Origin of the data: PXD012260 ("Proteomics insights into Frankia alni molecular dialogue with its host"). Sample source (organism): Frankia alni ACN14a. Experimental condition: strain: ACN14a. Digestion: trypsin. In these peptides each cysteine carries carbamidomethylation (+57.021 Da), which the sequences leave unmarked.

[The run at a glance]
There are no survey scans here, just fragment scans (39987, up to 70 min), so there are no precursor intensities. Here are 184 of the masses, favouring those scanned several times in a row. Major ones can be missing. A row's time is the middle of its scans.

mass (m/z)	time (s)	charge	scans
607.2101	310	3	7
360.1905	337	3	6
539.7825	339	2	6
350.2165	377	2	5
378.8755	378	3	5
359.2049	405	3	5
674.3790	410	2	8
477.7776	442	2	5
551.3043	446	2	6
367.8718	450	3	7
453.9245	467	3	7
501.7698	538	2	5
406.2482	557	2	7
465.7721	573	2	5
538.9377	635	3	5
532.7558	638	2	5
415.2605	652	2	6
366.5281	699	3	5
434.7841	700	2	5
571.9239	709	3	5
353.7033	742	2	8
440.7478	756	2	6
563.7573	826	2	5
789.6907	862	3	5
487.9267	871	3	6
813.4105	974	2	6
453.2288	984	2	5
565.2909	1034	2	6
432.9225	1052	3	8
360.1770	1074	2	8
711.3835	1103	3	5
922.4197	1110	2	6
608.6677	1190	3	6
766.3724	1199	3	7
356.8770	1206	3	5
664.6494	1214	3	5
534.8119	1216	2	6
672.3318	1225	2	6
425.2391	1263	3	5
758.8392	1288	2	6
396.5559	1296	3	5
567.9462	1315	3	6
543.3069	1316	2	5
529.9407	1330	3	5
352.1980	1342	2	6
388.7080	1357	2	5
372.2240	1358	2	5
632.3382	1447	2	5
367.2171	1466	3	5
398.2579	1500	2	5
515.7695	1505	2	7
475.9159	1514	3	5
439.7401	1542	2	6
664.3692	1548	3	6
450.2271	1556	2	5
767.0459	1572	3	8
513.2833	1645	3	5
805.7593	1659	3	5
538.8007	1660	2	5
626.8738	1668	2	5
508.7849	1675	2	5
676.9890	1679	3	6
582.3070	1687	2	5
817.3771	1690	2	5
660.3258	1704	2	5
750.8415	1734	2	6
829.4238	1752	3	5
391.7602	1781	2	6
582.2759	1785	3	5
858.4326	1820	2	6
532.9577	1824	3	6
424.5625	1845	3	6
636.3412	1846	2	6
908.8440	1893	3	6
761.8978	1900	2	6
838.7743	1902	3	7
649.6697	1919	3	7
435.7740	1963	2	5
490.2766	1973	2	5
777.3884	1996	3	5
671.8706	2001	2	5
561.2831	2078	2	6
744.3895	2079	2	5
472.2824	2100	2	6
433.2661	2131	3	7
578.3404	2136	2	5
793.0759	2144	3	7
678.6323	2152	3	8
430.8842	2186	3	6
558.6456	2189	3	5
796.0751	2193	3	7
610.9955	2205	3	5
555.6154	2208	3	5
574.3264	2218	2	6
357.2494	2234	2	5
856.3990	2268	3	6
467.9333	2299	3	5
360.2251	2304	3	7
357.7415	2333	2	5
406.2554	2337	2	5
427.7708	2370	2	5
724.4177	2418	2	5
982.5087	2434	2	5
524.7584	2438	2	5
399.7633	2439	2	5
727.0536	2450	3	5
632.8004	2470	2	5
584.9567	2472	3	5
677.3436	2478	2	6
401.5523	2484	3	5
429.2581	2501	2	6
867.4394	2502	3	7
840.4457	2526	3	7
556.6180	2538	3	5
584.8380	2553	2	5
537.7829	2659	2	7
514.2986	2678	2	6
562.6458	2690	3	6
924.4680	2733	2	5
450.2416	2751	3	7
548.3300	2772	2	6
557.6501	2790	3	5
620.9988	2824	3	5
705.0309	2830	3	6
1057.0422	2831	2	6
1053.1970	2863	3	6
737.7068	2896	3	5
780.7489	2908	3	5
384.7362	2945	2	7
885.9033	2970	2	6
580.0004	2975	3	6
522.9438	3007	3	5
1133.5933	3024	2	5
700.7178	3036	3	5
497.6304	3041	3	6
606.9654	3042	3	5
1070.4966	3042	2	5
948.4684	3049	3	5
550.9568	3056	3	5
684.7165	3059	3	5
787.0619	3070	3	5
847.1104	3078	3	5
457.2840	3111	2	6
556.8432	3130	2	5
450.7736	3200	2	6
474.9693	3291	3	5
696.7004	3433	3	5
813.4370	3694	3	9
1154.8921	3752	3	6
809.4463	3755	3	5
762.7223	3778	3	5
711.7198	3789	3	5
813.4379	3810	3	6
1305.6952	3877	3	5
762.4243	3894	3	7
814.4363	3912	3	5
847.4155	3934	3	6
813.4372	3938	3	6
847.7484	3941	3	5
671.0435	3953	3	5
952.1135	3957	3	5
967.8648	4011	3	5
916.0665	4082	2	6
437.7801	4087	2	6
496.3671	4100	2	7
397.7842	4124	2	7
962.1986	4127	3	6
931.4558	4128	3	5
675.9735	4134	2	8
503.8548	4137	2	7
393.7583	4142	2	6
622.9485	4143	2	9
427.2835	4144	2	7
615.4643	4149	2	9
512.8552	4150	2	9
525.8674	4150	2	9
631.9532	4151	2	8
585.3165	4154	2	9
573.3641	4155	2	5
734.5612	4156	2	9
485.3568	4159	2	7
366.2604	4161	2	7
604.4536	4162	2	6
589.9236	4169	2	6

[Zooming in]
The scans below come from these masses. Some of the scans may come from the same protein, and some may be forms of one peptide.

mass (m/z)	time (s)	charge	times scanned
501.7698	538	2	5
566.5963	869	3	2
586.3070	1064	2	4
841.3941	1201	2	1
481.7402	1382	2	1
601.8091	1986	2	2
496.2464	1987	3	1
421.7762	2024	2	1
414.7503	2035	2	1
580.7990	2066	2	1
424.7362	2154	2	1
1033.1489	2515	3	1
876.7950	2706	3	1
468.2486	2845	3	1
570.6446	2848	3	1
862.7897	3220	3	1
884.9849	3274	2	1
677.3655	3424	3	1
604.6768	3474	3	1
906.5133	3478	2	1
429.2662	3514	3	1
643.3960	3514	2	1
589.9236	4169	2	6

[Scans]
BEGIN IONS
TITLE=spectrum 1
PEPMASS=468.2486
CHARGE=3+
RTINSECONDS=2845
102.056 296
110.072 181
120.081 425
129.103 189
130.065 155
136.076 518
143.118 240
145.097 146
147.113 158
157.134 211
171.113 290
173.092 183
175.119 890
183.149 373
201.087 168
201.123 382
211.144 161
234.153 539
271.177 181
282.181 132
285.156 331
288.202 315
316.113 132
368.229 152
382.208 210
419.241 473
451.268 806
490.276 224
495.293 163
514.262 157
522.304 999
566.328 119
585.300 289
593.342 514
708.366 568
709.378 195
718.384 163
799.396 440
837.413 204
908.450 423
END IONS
Sequence: VANPIAEDAAYLR
Match confidence: high, 99%
From: Phenylalanine--tRNA ligase beta subunit (pheT, Q0RFA4)
Peak assignments: imm(E) at 102.056, imm(Y) at 136.076, a2 at 143.118, b2 at 171.113, int. AE-CO at 173.092, y1 at 175.119, int. PI-CO at 183.149, int. AE at 201.087, int. PI at 211.144, y2-NH3 at 271.177, int. PIA at 282.181, b3 at 285.156, y2 at 288.202, int. AED at 316.113, b4 at 382.208, y3 at 451.268, b5 at 495.293, y4 at 522.304, b6 at 566.328, y5 at 593.342, y6 at 708.366, y7 at 837.413, y8 at 908.450

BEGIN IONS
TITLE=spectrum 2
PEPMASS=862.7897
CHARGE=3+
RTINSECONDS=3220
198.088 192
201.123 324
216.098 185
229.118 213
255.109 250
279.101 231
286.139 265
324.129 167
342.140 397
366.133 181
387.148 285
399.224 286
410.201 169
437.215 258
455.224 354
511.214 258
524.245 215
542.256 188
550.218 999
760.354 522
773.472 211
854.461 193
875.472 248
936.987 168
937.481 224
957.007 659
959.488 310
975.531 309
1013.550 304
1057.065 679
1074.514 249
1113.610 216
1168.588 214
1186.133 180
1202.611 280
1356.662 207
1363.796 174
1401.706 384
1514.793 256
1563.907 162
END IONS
Sequence: IIRQEPSDSPMFIINRNTGEIR
Match confidence: very low, 30%
Other candidates: something else - medium, 70%
From: Desmoglein-1 (DSG1, Q02413, Homo sapiens), a common contaminant, if the peptide is right
Peak assignments: y8 at 959.488, b18²⁺ at 1057.065, b12 at 1401.706, b13 at 1514.793

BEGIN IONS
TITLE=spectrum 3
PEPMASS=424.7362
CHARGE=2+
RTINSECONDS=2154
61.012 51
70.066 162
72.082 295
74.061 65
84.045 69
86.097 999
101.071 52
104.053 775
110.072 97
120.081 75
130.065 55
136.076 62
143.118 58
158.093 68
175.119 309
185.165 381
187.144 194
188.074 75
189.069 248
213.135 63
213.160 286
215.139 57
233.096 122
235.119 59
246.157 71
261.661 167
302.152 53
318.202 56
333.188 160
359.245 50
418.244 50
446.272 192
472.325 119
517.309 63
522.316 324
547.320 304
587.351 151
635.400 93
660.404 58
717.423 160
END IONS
Sequence: MGLTLGTR
Match confidence: high, 99%
From: Putative S-adenosyl-L-methionine-dependent methyltransferase FRAAL3718 (FRAAL3718, Q0RJF1)
Peak assignments: imm(T) at 74.061, imm(L/I) at 86.097, imm(M) at 104.053, y1-NH3 at 158.093, y1 at 175.119, int. LT-CO at 187.144, b2 at 189.069, int. LT at 215.139, b3 at 302.152, y3 at 333.188, y4 at 446.272, y5 at 547.320, y6 at 660.404, y7 at 717.423

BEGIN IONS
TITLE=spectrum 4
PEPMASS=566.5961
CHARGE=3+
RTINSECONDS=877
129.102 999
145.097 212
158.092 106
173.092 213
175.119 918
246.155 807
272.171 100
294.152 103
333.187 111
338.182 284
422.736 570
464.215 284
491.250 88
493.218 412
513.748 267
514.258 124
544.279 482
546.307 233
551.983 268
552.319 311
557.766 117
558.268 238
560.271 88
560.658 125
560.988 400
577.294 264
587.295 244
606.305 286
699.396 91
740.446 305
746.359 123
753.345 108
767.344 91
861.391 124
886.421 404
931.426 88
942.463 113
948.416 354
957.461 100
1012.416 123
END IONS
Sequence: KTYGHVSDGM(ox)ICSAR
Match confidence: high, 99%
From: Phenylalanine--tRNA ligase beta subunit (pheT, Q0RFA4)
Peak assignments: y1-NH3 at 158.092, y1 at 175.119, y2 at 246.155, b5²⁺ at 294.152, y3 at 333.187, b9-H2O²⁺ at 464.215, y4 at 493.218, b5 at 587.295, y5 at 606.305, y7-CH4SO at 746.359, y6 at 753.345, y8-CH4SO at 861.391, y9-CH4SO at 948.416, y9 at 1012.416

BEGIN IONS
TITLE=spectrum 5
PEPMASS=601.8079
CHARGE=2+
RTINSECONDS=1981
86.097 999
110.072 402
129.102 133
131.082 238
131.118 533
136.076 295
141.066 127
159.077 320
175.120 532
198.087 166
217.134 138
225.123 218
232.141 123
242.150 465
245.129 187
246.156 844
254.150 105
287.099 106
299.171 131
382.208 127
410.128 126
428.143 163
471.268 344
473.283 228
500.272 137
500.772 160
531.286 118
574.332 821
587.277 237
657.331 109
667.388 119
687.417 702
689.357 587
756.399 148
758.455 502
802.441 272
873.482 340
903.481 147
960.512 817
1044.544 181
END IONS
Sequence: unassigned

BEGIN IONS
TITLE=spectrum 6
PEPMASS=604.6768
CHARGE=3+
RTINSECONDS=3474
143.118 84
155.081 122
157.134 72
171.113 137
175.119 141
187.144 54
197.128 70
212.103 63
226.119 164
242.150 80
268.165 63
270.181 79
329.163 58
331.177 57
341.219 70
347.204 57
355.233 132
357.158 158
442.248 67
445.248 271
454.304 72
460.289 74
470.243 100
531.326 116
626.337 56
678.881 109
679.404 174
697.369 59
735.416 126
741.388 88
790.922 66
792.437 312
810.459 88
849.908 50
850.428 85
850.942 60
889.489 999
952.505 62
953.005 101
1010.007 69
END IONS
Sequence: VAVALPGAMLPGGFAITAR
Match confidence: high, 99%
From: Phenylalanine--tRNA ligase beta subunit (pheT, Q0RFA4)
Peak assignments: a2 at 143.118, int. PG at 155.081, b2 at 171.113, y1 at 175.119, int. PGG at 212.103, int. PGA at 226.119, int. AVA at 242.150, int. LPG at 268.165, b3 at 270.181, b4 at 341.219, y3 at 347.204, int. AVAL at 355.233, int. PGAM at 357.158, y9²⁺ at 445.248, b5 at 454.304, y4 at 460.289, int. PGAML at 470.243, y5 at 531.326, y7 at 735.416, y8 at 792.437, b9 at 810.459, y9 at 889.489

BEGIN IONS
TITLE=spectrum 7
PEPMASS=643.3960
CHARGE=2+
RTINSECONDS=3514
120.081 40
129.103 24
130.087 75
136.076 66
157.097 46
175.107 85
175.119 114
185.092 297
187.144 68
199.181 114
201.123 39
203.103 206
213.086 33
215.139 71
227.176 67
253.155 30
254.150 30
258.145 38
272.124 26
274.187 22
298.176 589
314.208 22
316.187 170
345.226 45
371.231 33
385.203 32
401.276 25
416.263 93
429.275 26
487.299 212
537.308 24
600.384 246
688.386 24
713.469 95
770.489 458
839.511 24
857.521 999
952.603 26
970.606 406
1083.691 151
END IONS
Sequence: TTLLSGLIAAAVR
Match confidence: high, 99%
From: Phenylalanine--tRNA ligase beta subunit (pheT, Q0RFA4)
Peak assignments: a2 at 175.107, y1 at 175.119, b2-H2O at 185.092, int. TL-CO at 187.144, int. LL-CO at 199.181, int. LS at 201.123, b2 at 203.103, int. TL at 215.139, int. LL at 227.176, int. LSG at 258.145, y2 at 274.187, b3-H2O at 298.176, int. LLS at 314.208, b3 at 316.187, y3 at 345.226, int. LLSG at 371.231, a4 at 401.276, y4 at 416.263, b4 at 429.275, y5 at 487.299, y6 at 600.384, y7 at 713.469, y8 at 770.489, y9-H2O at 839.511, y9 at 857.521, y10-H2O at 952.603, y10 at 970.606, y11 at 1083.691

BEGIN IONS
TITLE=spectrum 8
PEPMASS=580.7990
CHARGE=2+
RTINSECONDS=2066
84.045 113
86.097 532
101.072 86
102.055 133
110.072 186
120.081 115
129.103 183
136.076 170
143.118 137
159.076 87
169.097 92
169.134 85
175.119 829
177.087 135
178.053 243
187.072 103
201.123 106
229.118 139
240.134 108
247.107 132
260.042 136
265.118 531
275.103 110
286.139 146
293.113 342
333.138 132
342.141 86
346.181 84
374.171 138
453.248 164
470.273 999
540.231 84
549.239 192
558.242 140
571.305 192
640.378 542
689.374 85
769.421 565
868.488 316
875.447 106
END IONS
Sequence: EYVEGLPPTR
Match confidence: high, 99%
From: Phenylalanine--tRNA ligase beta subunit (pheT, Q0RFA4)
Peak assignments: imm(E-H2O) at 84.045, imm(L/I) at 86.097, a1 at 102.055, imm(Y) at 136.076, int. EG-CO at 159.076, y1 at 175.119, int. EG at 187.072, int. VE-CO at 201.123, int. VE at 229.118, a2 at 265.118, b2-H2O at 275.103, int. VEG at 286.139, b2 at 293.113, b3-H2O at 374.171, y4-NH3 at 453.248, y4 at 470.273, y6 at 640.378, y7 at 769.421, y8 at 868.488

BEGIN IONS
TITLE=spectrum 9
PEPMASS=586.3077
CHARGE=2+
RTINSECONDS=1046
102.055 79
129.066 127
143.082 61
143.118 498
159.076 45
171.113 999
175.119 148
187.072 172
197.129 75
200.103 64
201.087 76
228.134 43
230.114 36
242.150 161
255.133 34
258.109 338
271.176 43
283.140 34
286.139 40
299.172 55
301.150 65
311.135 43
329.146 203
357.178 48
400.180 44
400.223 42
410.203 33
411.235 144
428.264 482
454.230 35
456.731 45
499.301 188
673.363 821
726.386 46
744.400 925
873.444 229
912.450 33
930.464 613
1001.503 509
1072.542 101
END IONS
Sequence: VAAGEASSAPGVR
Match confidence: high, 99%
From: Phenylalanine--tRNA ligase beta subunit (pheT, Q0RFA4)
Peak assignments: imm(E) at 102.055, int. AG at 129.066, int. AA at 143.082, a2 at 143.118, int. AS at 159.076, b2 at 171.113, y1 at 175.119, int. GE at 187.072, int. AAG at 200.103, int. EA at 201.087, b3 at 242.150, int. AGE at 258.109, a4 at 271.176, b4 at 299.172, int. AAGE at 329.146, b5-H2O at 410.203, y4-NH3 at 411.235, y4 at 428.264, y10-H2O²⁺ at 456.731, y5 at 499.301, y7 at 673.363, y8-H2O at 726.386, y8 at 744.400, y9 at 873.444, y10-H2O at 912.450, y10 at 930.464, y11 at 1001.503, y12 at 1072.542

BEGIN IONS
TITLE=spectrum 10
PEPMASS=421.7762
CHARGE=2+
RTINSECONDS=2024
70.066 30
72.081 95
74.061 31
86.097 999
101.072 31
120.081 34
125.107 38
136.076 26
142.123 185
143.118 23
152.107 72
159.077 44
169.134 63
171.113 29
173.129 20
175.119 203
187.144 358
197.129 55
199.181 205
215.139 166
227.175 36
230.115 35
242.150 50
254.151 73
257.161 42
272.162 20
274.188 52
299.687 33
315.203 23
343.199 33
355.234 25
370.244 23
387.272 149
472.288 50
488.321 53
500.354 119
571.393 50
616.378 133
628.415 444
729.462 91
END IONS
Sequence: LTGAIIVR
Match confidence: high, 99%
From: Phenylalanine--tRNA ligase beta subunit (pheT, Q0RFA4)
Peak assignments: imm(V) at 72.081, imm(T) at 74.061, imm(L/I) at 86.097, int. TG at 159.077, y1 at 175.119, a2 at 187.144, b2-H2O at 197.129, int. II-CO at 199.181, b2 at 215.139, int. II at 227.175, int. TGA at 230.115, int. GAI at 242.150, b3-H2O at 254.151, y2-NH3 at 257.161, b3 at 272.162, y2 at 274.188, a4 at 315.203, b4 at 343.199, int. GAII at 355.234, y3-NH3 at 370.244, y3 at 387.272, y4 at 500.354, y5 at 571.393, y6 at 628.415, y7 at 729.462

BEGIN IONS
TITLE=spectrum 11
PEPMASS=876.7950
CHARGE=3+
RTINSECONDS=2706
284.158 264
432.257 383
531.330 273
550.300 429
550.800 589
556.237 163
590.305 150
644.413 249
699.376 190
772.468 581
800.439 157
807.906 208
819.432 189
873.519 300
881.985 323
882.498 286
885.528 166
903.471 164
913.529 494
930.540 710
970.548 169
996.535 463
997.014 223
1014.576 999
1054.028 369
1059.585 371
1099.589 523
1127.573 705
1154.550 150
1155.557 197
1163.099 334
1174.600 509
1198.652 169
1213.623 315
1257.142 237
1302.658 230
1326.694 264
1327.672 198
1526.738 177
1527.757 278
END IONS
Sequence: AAAYGRPLLTPSQQDEGTGALVSAVR
Match confidence: high, 99%
From: Putative S-adenosyl-L-methionine-dependent methyltransferase FRAAL3718 (FRAAL3718, Q0RJF1)
Peak assignments: y4 at 432.257, y5 at 531.330, int. PSQQD at 556.237, b6 at 590.305, y6 at 644.413, y8 at 772.468, b8 at 800.439, y16²⁺ at 807.906, y9 at 873.519, a9 at 885.528, b9 at 913.529, y10 at 930.540, b10 at 1014.576, y11 at 1059.585, y12 at 1174.600, b12 at 1198.652, y13 at 1302.658, b13 at 1326.694

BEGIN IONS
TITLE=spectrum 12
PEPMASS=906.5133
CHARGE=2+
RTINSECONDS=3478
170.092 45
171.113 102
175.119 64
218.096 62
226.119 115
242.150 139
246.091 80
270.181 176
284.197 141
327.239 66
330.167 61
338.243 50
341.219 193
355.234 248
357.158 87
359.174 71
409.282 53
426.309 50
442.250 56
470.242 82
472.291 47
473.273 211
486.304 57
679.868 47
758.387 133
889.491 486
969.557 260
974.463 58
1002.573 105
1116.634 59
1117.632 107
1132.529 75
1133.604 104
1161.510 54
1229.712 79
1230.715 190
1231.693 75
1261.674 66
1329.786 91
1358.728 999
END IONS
The same neutral mass as scan 6, in a different charge state and at about the same time. Shared peaks include that scan's b2, b3, b4, y1 and y9.
Sequence: VAVALPGAMLPGGFAITAR
Match confidence: high, 99%
From: Phenylalanine--tRNA ligase beta subunit (pheT, Q0RFA4)
Peak assignments: b2 at 171.113, y1 at 175.119, int. PGA at 226.119, int. AVA at 242.150, b3 at 270.181, int. VAL at 284.197, b4 at 341.219, int. AVAL at 355.234, int. PGAM at 357.158, int. PGAML at 470.242, y14²⁺ at 679.868, y9 at 889.491, y10 at 1002.573, b13-H2O at 1116.634, y13 at 1261.674, y14 at 1358.728
Likely co-fragmented peptide: NMITGAAQMDGAILVVSATDGPMPQTK [z=3] - b2 at 246.091, b3 at 359.174, y4 at 473.273, y7 at 758.387, y9 at 974.463, y11 at 1132.529, b12 at 1161.510

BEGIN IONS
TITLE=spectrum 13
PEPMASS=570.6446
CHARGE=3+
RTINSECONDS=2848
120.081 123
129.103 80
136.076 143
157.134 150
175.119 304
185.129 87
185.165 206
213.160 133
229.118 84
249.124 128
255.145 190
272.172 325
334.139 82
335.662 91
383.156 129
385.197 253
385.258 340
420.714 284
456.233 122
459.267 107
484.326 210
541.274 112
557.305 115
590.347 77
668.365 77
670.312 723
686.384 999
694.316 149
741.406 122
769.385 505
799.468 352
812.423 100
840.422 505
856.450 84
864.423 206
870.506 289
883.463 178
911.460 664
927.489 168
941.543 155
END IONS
Sequence: RPSAEEVAALDSVLPR
Match confidence: high, 99%
From: Phenylalanine--tRNA ligase beta subunit (pheT, Q0RFA4)
Peak assignments: int. AL-CO at 157.134, y1 at 175.119, int. AL at 185.129, int. VL-CO at 185.165, int. VL at 213.160, int. EV at 229.118, y2-NH3 at 255.145, y2 at 272.172, b6²⁺ at 335.662, b7²⁺ at 385.197, y3 at 385.258, b8²⁺ at 420.714, b9²⁺ at 456.233, y4 at 484.326, b5 at 541.274, b6 at 670.312, y6 at 686.384, b7 at 769.385, y7 at 799.468, a8 at 812.423, b8 at 840.422, y8 at 870.506, a9 at 883.463, b9 at 911.460, y9 at 941.543

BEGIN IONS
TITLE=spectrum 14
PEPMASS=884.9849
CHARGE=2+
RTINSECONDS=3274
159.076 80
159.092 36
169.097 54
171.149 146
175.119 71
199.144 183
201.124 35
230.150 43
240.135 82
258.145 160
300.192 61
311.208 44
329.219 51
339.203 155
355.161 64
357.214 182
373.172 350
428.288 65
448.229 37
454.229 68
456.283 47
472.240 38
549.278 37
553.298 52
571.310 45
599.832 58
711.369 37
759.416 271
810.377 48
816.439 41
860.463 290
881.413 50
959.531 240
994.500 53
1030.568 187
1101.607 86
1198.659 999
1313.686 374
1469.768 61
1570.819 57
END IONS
Sequence: VVTGVDPAAVTPLTWSR
Match confidence: high, 99%
From: Phenylalanine--tRNA ligase beta subunit (pheT, Q0RFA4)
Peak assignments: int. TG at 159.076, imm(W) at 159.092, int. PA at 169.097, a2 at 171.149, y1 at 175.119, b2 at 199.144, int. VT at 201.124, int. PAA at 240.135, int. VTG at 258.145, b3 at 300.192, a4 at 329.219, b4-H2O at 339.203, int. DPAA at 355.161, b4 at 357.214, int. TGVD at 373.172, a5 at 428.288, y3 at 448.229, b5 at 456.283, y4 at 549.278, b6-H2O at 553.298, b6 at 571.310, y11²⁺ at 599.832, y6 at 759.416, y7 at 860.463, y8 at 959.531, y9 at 1030.568, y10 at 1101.607, y11 at 1198.659, y12 at 1313.686, y14 at 1469.768, y15 at 1570.819

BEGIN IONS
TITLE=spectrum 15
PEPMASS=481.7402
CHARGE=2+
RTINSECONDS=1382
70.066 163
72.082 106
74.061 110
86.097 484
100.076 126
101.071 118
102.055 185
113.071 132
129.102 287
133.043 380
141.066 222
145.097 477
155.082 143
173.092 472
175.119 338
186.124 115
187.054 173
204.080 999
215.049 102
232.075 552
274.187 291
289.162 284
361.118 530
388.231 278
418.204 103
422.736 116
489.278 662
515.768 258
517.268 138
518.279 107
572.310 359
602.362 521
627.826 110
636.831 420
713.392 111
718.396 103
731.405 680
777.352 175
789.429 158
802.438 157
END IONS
Sequence: CAELTVGGR
Match confidence: high, 99%
From: Phenylalanine--tRNA ligase beta subunit (pheT, Q0RFA4)
Peak assignments: imm(V) at 72.082, imm(T) at 74.061, imm(L/I) at 86.097, imm(E) at 102.055, a1 at 133.043, y1 at 175.119, a2 at 204.080, b2 at 232.075, y3 at 289.162, b3 at 361.118, y4 at 388.231, y5 at 489.278, y6 at 602.362, y7-H2O at 713.392, y7 at 731.405, y8 at 802.438

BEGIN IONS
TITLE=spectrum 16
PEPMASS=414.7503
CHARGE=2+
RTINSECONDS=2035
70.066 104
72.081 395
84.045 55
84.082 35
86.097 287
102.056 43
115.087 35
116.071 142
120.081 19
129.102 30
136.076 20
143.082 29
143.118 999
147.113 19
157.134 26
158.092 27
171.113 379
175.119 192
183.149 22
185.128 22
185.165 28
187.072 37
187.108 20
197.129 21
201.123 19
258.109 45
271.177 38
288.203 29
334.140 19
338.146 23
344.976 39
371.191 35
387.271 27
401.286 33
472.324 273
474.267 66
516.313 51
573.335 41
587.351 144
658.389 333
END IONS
Sequence: AVADALIR
Match confidence: high, 99%
From: Phenylalanine--tRNA ligase beta subunit (pheT, Q0RFA4)
Peak assignments: imm(V) at 72.081, imm(L/I) at 86.097, a2 at 143.118, int. AL-CO at 157.134, y1-NH3 at 158.092, b2 at 171.113, y1 at 175.119, int. AL at 185.128, int. AD at 187.072, int. ADA at 258.109, y2-NH3 at 271.177, y2 at 288.203, int. ADAL at 371.191, y3 at 401.286, y4 at 472.324, y5 at 587.351, y6 at 658.389

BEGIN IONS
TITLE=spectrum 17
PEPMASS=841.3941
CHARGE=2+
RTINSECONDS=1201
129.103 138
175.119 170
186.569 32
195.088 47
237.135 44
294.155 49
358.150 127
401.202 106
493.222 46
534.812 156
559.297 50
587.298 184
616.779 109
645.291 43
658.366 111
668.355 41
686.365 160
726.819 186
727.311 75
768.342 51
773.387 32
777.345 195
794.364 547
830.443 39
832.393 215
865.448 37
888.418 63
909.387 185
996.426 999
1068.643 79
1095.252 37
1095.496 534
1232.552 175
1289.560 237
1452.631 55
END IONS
Relative to scan 4, the neutral mass is about 15.99 Da lighter. Recurring here: that scan's b5, y1 and y4. Moved by the same mass: that scan's y9 to 996.426.
Sequence: KTYGHVSDGMICSAR
Match confidence: high, 99%
From: Phenylalanine--tRNA ligase beta subunit (pheT, Q0RFA4)
Peak assignments: y1 at 175.119, int. GH at 195.088, int. HV at 237.135, int. GHV at 294.155, int. YGH at 358.150, y4 at 493.222, a5 at 559.297, b5 at 587.298, y11²⁺ at 616.779, y12²⁺ at 645.291, a6 at 658.366, b6-H2O at 668.355, b6 at 686.365, y13²⁺ at 726.819, y14-H2O²⁺ at 768.342, b7 at 773.387, y14²⁺ at 777.345, y7 at 794.364, precursor-H2O²⁺ at 832.393, b8 at 888.418, y8 at 909.387, y9 at 996.426, y10 at 1095.496, y11 at 1232.552, y12 at 1289.560, y13 at 1452.631

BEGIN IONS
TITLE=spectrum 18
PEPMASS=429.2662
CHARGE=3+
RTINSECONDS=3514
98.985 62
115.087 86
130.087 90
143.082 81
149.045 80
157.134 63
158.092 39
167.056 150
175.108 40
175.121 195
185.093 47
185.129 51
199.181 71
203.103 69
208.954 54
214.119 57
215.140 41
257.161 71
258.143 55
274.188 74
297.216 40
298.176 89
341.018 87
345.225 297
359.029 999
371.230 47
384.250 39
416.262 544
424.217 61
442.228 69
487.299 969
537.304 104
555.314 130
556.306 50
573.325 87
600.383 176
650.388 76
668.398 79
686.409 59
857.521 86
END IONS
The same neutral mass as scan 7, in a different charge state and at about the same time. Recurring here: that scan's b2, y1, y2, y3, y4, y5, y6 and y9.
Sequence: TTLLSGLIAAAVR
Match confidence: high, 99%
From: Phenylalanine--tRNA ligase beta subunit (pheT, Q0RFA4)
Peak assignments: int. AA-CO at 115.087, int. AA at 143.082, int. IA-CO at 157.134, y1-NH3 at 158.092, a2 at 175.108, y1 at 175.121, b2-H2O at 185.093, int. IA at 185.129, b2 at 203.103, int. AAA at 214.119, int. TL at 215.140, y2-NH3 at 257.161, int. LSG at 258.143, y2 at 274.188, b3-H2O at 298.176, y3 at 345.225, int. LLSG at 371.230, y4 at 416.262, y5 at 487.299, b6-H2O at 555.314, b6 at 573.325, y6 at 600.383, b7-H2O at 668.398, b7 at 686.409, y9 at 857.521

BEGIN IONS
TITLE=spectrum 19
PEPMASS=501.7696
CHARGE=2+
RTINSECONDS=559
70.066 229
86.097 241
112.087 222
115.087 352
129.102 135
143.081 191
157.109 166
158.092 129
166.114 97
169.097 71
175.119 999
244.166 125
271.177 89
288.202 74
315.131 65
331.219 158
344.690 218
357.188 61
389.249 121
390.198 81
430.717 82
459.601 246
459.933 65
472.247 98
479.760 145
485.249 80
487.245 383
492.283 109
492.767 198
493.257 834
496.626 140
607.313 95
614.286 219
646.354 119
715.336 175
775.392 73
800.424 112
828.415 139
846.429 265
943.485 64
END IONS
Sequence: RAEAGETLR
Match confidence: high, 99%
From: Phenylalanine--tRNA ligase beta subunit (pheT, Q0RFA4)
Peak assignments: imm(L/I) at 86.097, imm(R-NH3) at 112.087, y1-H2O at 157.109, y1-NH3 at 158.092, y1 at 175.119, y2-NH3 at 271.177, y2 at 288.202, b3 at 357.188, y3 at 389.249, b5 at 485.249, precursor-H2O²⁺ at 492.767, precursor-NH3²⁺ at 493.257, b6 at 614.286, y6 at 646.354, b7 at 715.336, y7 at 775.392, a8 at 800.424, b8 at 828.415, y8 at 846.429

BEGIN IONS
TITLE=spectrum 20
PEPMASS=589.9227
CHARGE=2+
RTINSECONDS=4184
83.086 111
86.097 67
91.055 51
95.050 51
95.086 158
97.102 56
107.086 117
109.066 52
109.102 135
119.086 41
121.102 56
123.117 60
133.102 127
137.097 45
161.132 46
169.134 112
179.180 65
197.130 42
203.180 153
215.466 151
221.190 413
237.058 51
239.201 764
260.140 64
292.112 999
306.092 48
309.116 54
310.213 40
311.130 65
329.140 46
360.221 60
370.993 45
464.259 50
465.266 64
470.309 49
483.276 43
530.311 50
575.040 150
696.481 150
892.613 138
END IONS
Sequence: unknown

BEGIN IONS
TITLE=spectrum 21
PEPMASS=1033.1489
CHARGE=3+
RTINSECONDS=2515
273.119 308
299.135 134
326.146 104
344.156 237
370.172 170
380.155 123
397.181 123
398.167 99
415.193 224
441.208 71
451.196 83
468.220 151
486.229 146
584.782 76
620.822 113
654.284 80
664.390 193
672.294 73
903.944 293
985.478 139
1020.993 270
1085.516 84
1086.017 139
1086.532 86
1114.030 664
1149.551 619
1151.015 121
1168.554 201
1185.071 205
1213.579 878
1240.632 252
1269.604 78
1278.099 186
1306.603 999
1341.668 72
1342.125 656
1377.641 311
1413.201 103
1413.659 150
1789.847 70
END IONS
Sequence: SGQAAAGEGAAGEAYPVVVEDTAGCDRYVAR
Match confidence: high, 99%
From: Phenylalanine--tRNA ligase beta subunit (pheT, Q0RFA4)
Peak assignments: b3 at 273.119, b4-H2O at 326.146, b4 at 344.156, b5-H2O at 397.181, b5-NH3 at 398.167, b5 at 415.193, b6-H2O at 468.220, b6 at 486.229, y10²⁺ at 584.782, b8-H2O at 654.284, y5 at 664.390, b8 at 672.294, y16²⁺ at 903.944, y17²⁺ at 985.478, y18²⁺ at 1020.993, y19²⁺ at 1085.516, y19²⁺ 13C at 1086.017, y20²⁺ at 1114.030, y21²⁺ at 1149.551, y10 at 1168.554, y22²⁺ at 1185.071, y23²⁺ at 1213.579, y24²⁺ at 1278.099, y25²⁺ at 1306.603, y26²⁺ at 1342.125, y27²⁺ at 1377.641, y16-NH3 at 1789.847

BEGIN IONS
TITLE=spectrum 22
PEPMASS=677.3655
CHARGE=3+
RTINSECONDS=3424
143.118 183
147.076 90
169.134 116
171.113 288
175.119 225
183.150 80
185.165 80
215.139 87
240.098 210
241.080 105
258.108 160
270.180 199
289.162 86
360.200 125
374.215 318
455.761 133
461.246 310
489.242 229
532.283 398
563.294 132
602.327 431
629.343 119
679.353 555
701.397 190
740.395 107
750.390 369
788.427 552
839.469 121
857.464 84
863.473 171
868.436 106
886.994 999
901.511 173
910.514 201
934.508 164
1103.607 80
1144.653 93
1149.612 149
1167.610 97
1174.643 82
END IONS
Sequence: EQPLFRDPLALAFATAGGR
Match confidence: high, 99%
From: Putative S-adenosyl-L-methionine-dependent methyltransferase FRAAL3718 (FRAAL3718, Q0RJF1)
Peak assignments: y1 at 175.119, b2-H2O at 240.098, b2-NH3 at 241.080, b2 at 258.108, y3 at 289.162, y4 at 360.200, y5 at 461.246, y6 at 532.283, int. PLFRD at 629.343, y7 at 679.353, y8 at 750.390, y9 at 863.473, b7-H2O at 868.436, y17²⁺ at 886.994, y10 at 934.508, y12 at 1144.653, b10-H2O at 1149.612, b10 at 1167.610

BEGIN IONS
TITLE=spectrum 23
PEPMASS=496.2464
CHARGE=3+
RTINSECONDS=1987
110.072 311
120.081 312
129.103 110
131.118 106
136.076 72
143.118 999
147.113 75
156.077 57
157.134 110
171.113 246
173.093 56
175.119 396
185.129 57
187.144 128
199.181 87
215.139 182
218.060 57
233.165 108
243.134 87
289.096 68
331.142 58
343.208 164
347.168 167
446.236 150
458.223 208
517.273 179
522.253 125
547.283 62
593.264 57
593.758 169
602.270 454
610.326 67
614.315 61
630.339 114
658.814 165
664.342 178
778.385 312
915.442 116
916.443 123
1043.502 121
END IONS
Sequence: GIICGAHNFAVGDR
Match confidence: high, 99%
From: Phenylalanine--tRNA ligase beta subunit (pheT, Q0RFA4)
Peak assignments: imm(H) at 110.072, imm(F) at 120.081, a2 at 143.118, b2 at 171.113, y1 at 175.119, int. CG at 218.060, int. CGA at 289.096, int. ICG at 331.142, y3 at 347.168, y4 at 446.236, y8²⁺ at 458.223, y5 at 517.273, y10²⁺ at 522.253, y11-H2O²⁺ at 593.264, y11-NH3²⁺ at 593.758, y11²⁺ at 602.270, y12²⁺ at 658.814, y6 at 664.342, y7 at 778.385, y8 at 915.442, y8 13C at 916.443, y10 at 1043.502

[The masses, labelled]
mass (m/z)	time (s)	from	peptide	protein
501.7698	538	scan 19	RAEAGETLR	pheT
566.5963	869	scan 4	KTYGHVSDGM(ox)ICSAR	pheT
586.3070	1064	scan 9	VAAGEASSAPGVR	pheT
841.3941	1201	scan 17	KTYGHVSDGMICSAR	pheT
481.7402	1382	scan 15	CAELTVGGR	pheT
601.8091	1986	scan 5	unknown	-
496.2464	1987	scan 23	GIICGAHNFAVGDR	pheT
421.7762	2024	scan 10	LTGAIIVR	pheT
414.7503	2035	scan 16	AVADALIR	pheT
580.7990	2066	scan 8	EYVEGLPPTR	pheT
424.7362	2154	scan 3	MGLTLGTR	FRAAL3718
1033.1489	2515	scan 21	SGQAAAGEGAAGEAYPVVVEDTAGCDRYVAR	pheT
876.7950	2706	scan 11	AAAYGRPLLTPSQQDEGTGALVSAVR	FRAAL3718
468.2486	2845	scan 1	VANPIAEDAAYLR	pheT
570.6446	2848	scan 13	RPSAEEVAALDSVLPR	pheT
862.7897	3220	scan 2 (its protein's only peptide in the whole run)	IIRQEPSDSPMFIINRNTGEIR (only a guess)	DSG1 of Homo sapiens, a contaminant, if the peptide is right (rests on one peptide)
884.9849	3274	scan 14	VVTGVDPAAVTPLTWSR	pheT
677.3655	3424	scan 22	EQPLFRDPLALAFATAGGR	FRAAL3718
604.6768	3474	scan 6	VAVALPGAMLPGGFAITAR	pheT
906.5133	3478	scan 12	VAVALPGAMLPGGFAITAR	pheT
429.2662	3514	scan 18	TTLLSGLIAAAVR	pheT
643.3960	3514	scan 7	TTLLSGLIAAAVR	pheT
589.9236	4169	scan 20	unknown	-

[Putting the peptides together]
- Scans 1, 4, 6, 7, 8, 9, 10, 12, 13, 14, 15, 16, 17, 18, 19, 21 and 23: 14 peptides of Phenylalanine--tRNA ligase beta subunit (pheT, Q0RFA4). These scans cover residues 36-53, 96-156, 228-275, 311-327, 585-610, 646-661 and 721-729 of its 871 residues.
- Scans 3, 11 and 22: 3 peptides of Putative S-adenosyl-L-methionine-dependent methyltransferase FRAAL3718 (FRAAL3718, Q0RJF1). These scans cover residues 31-49, 204-211 and 258-283 of its 286 residues.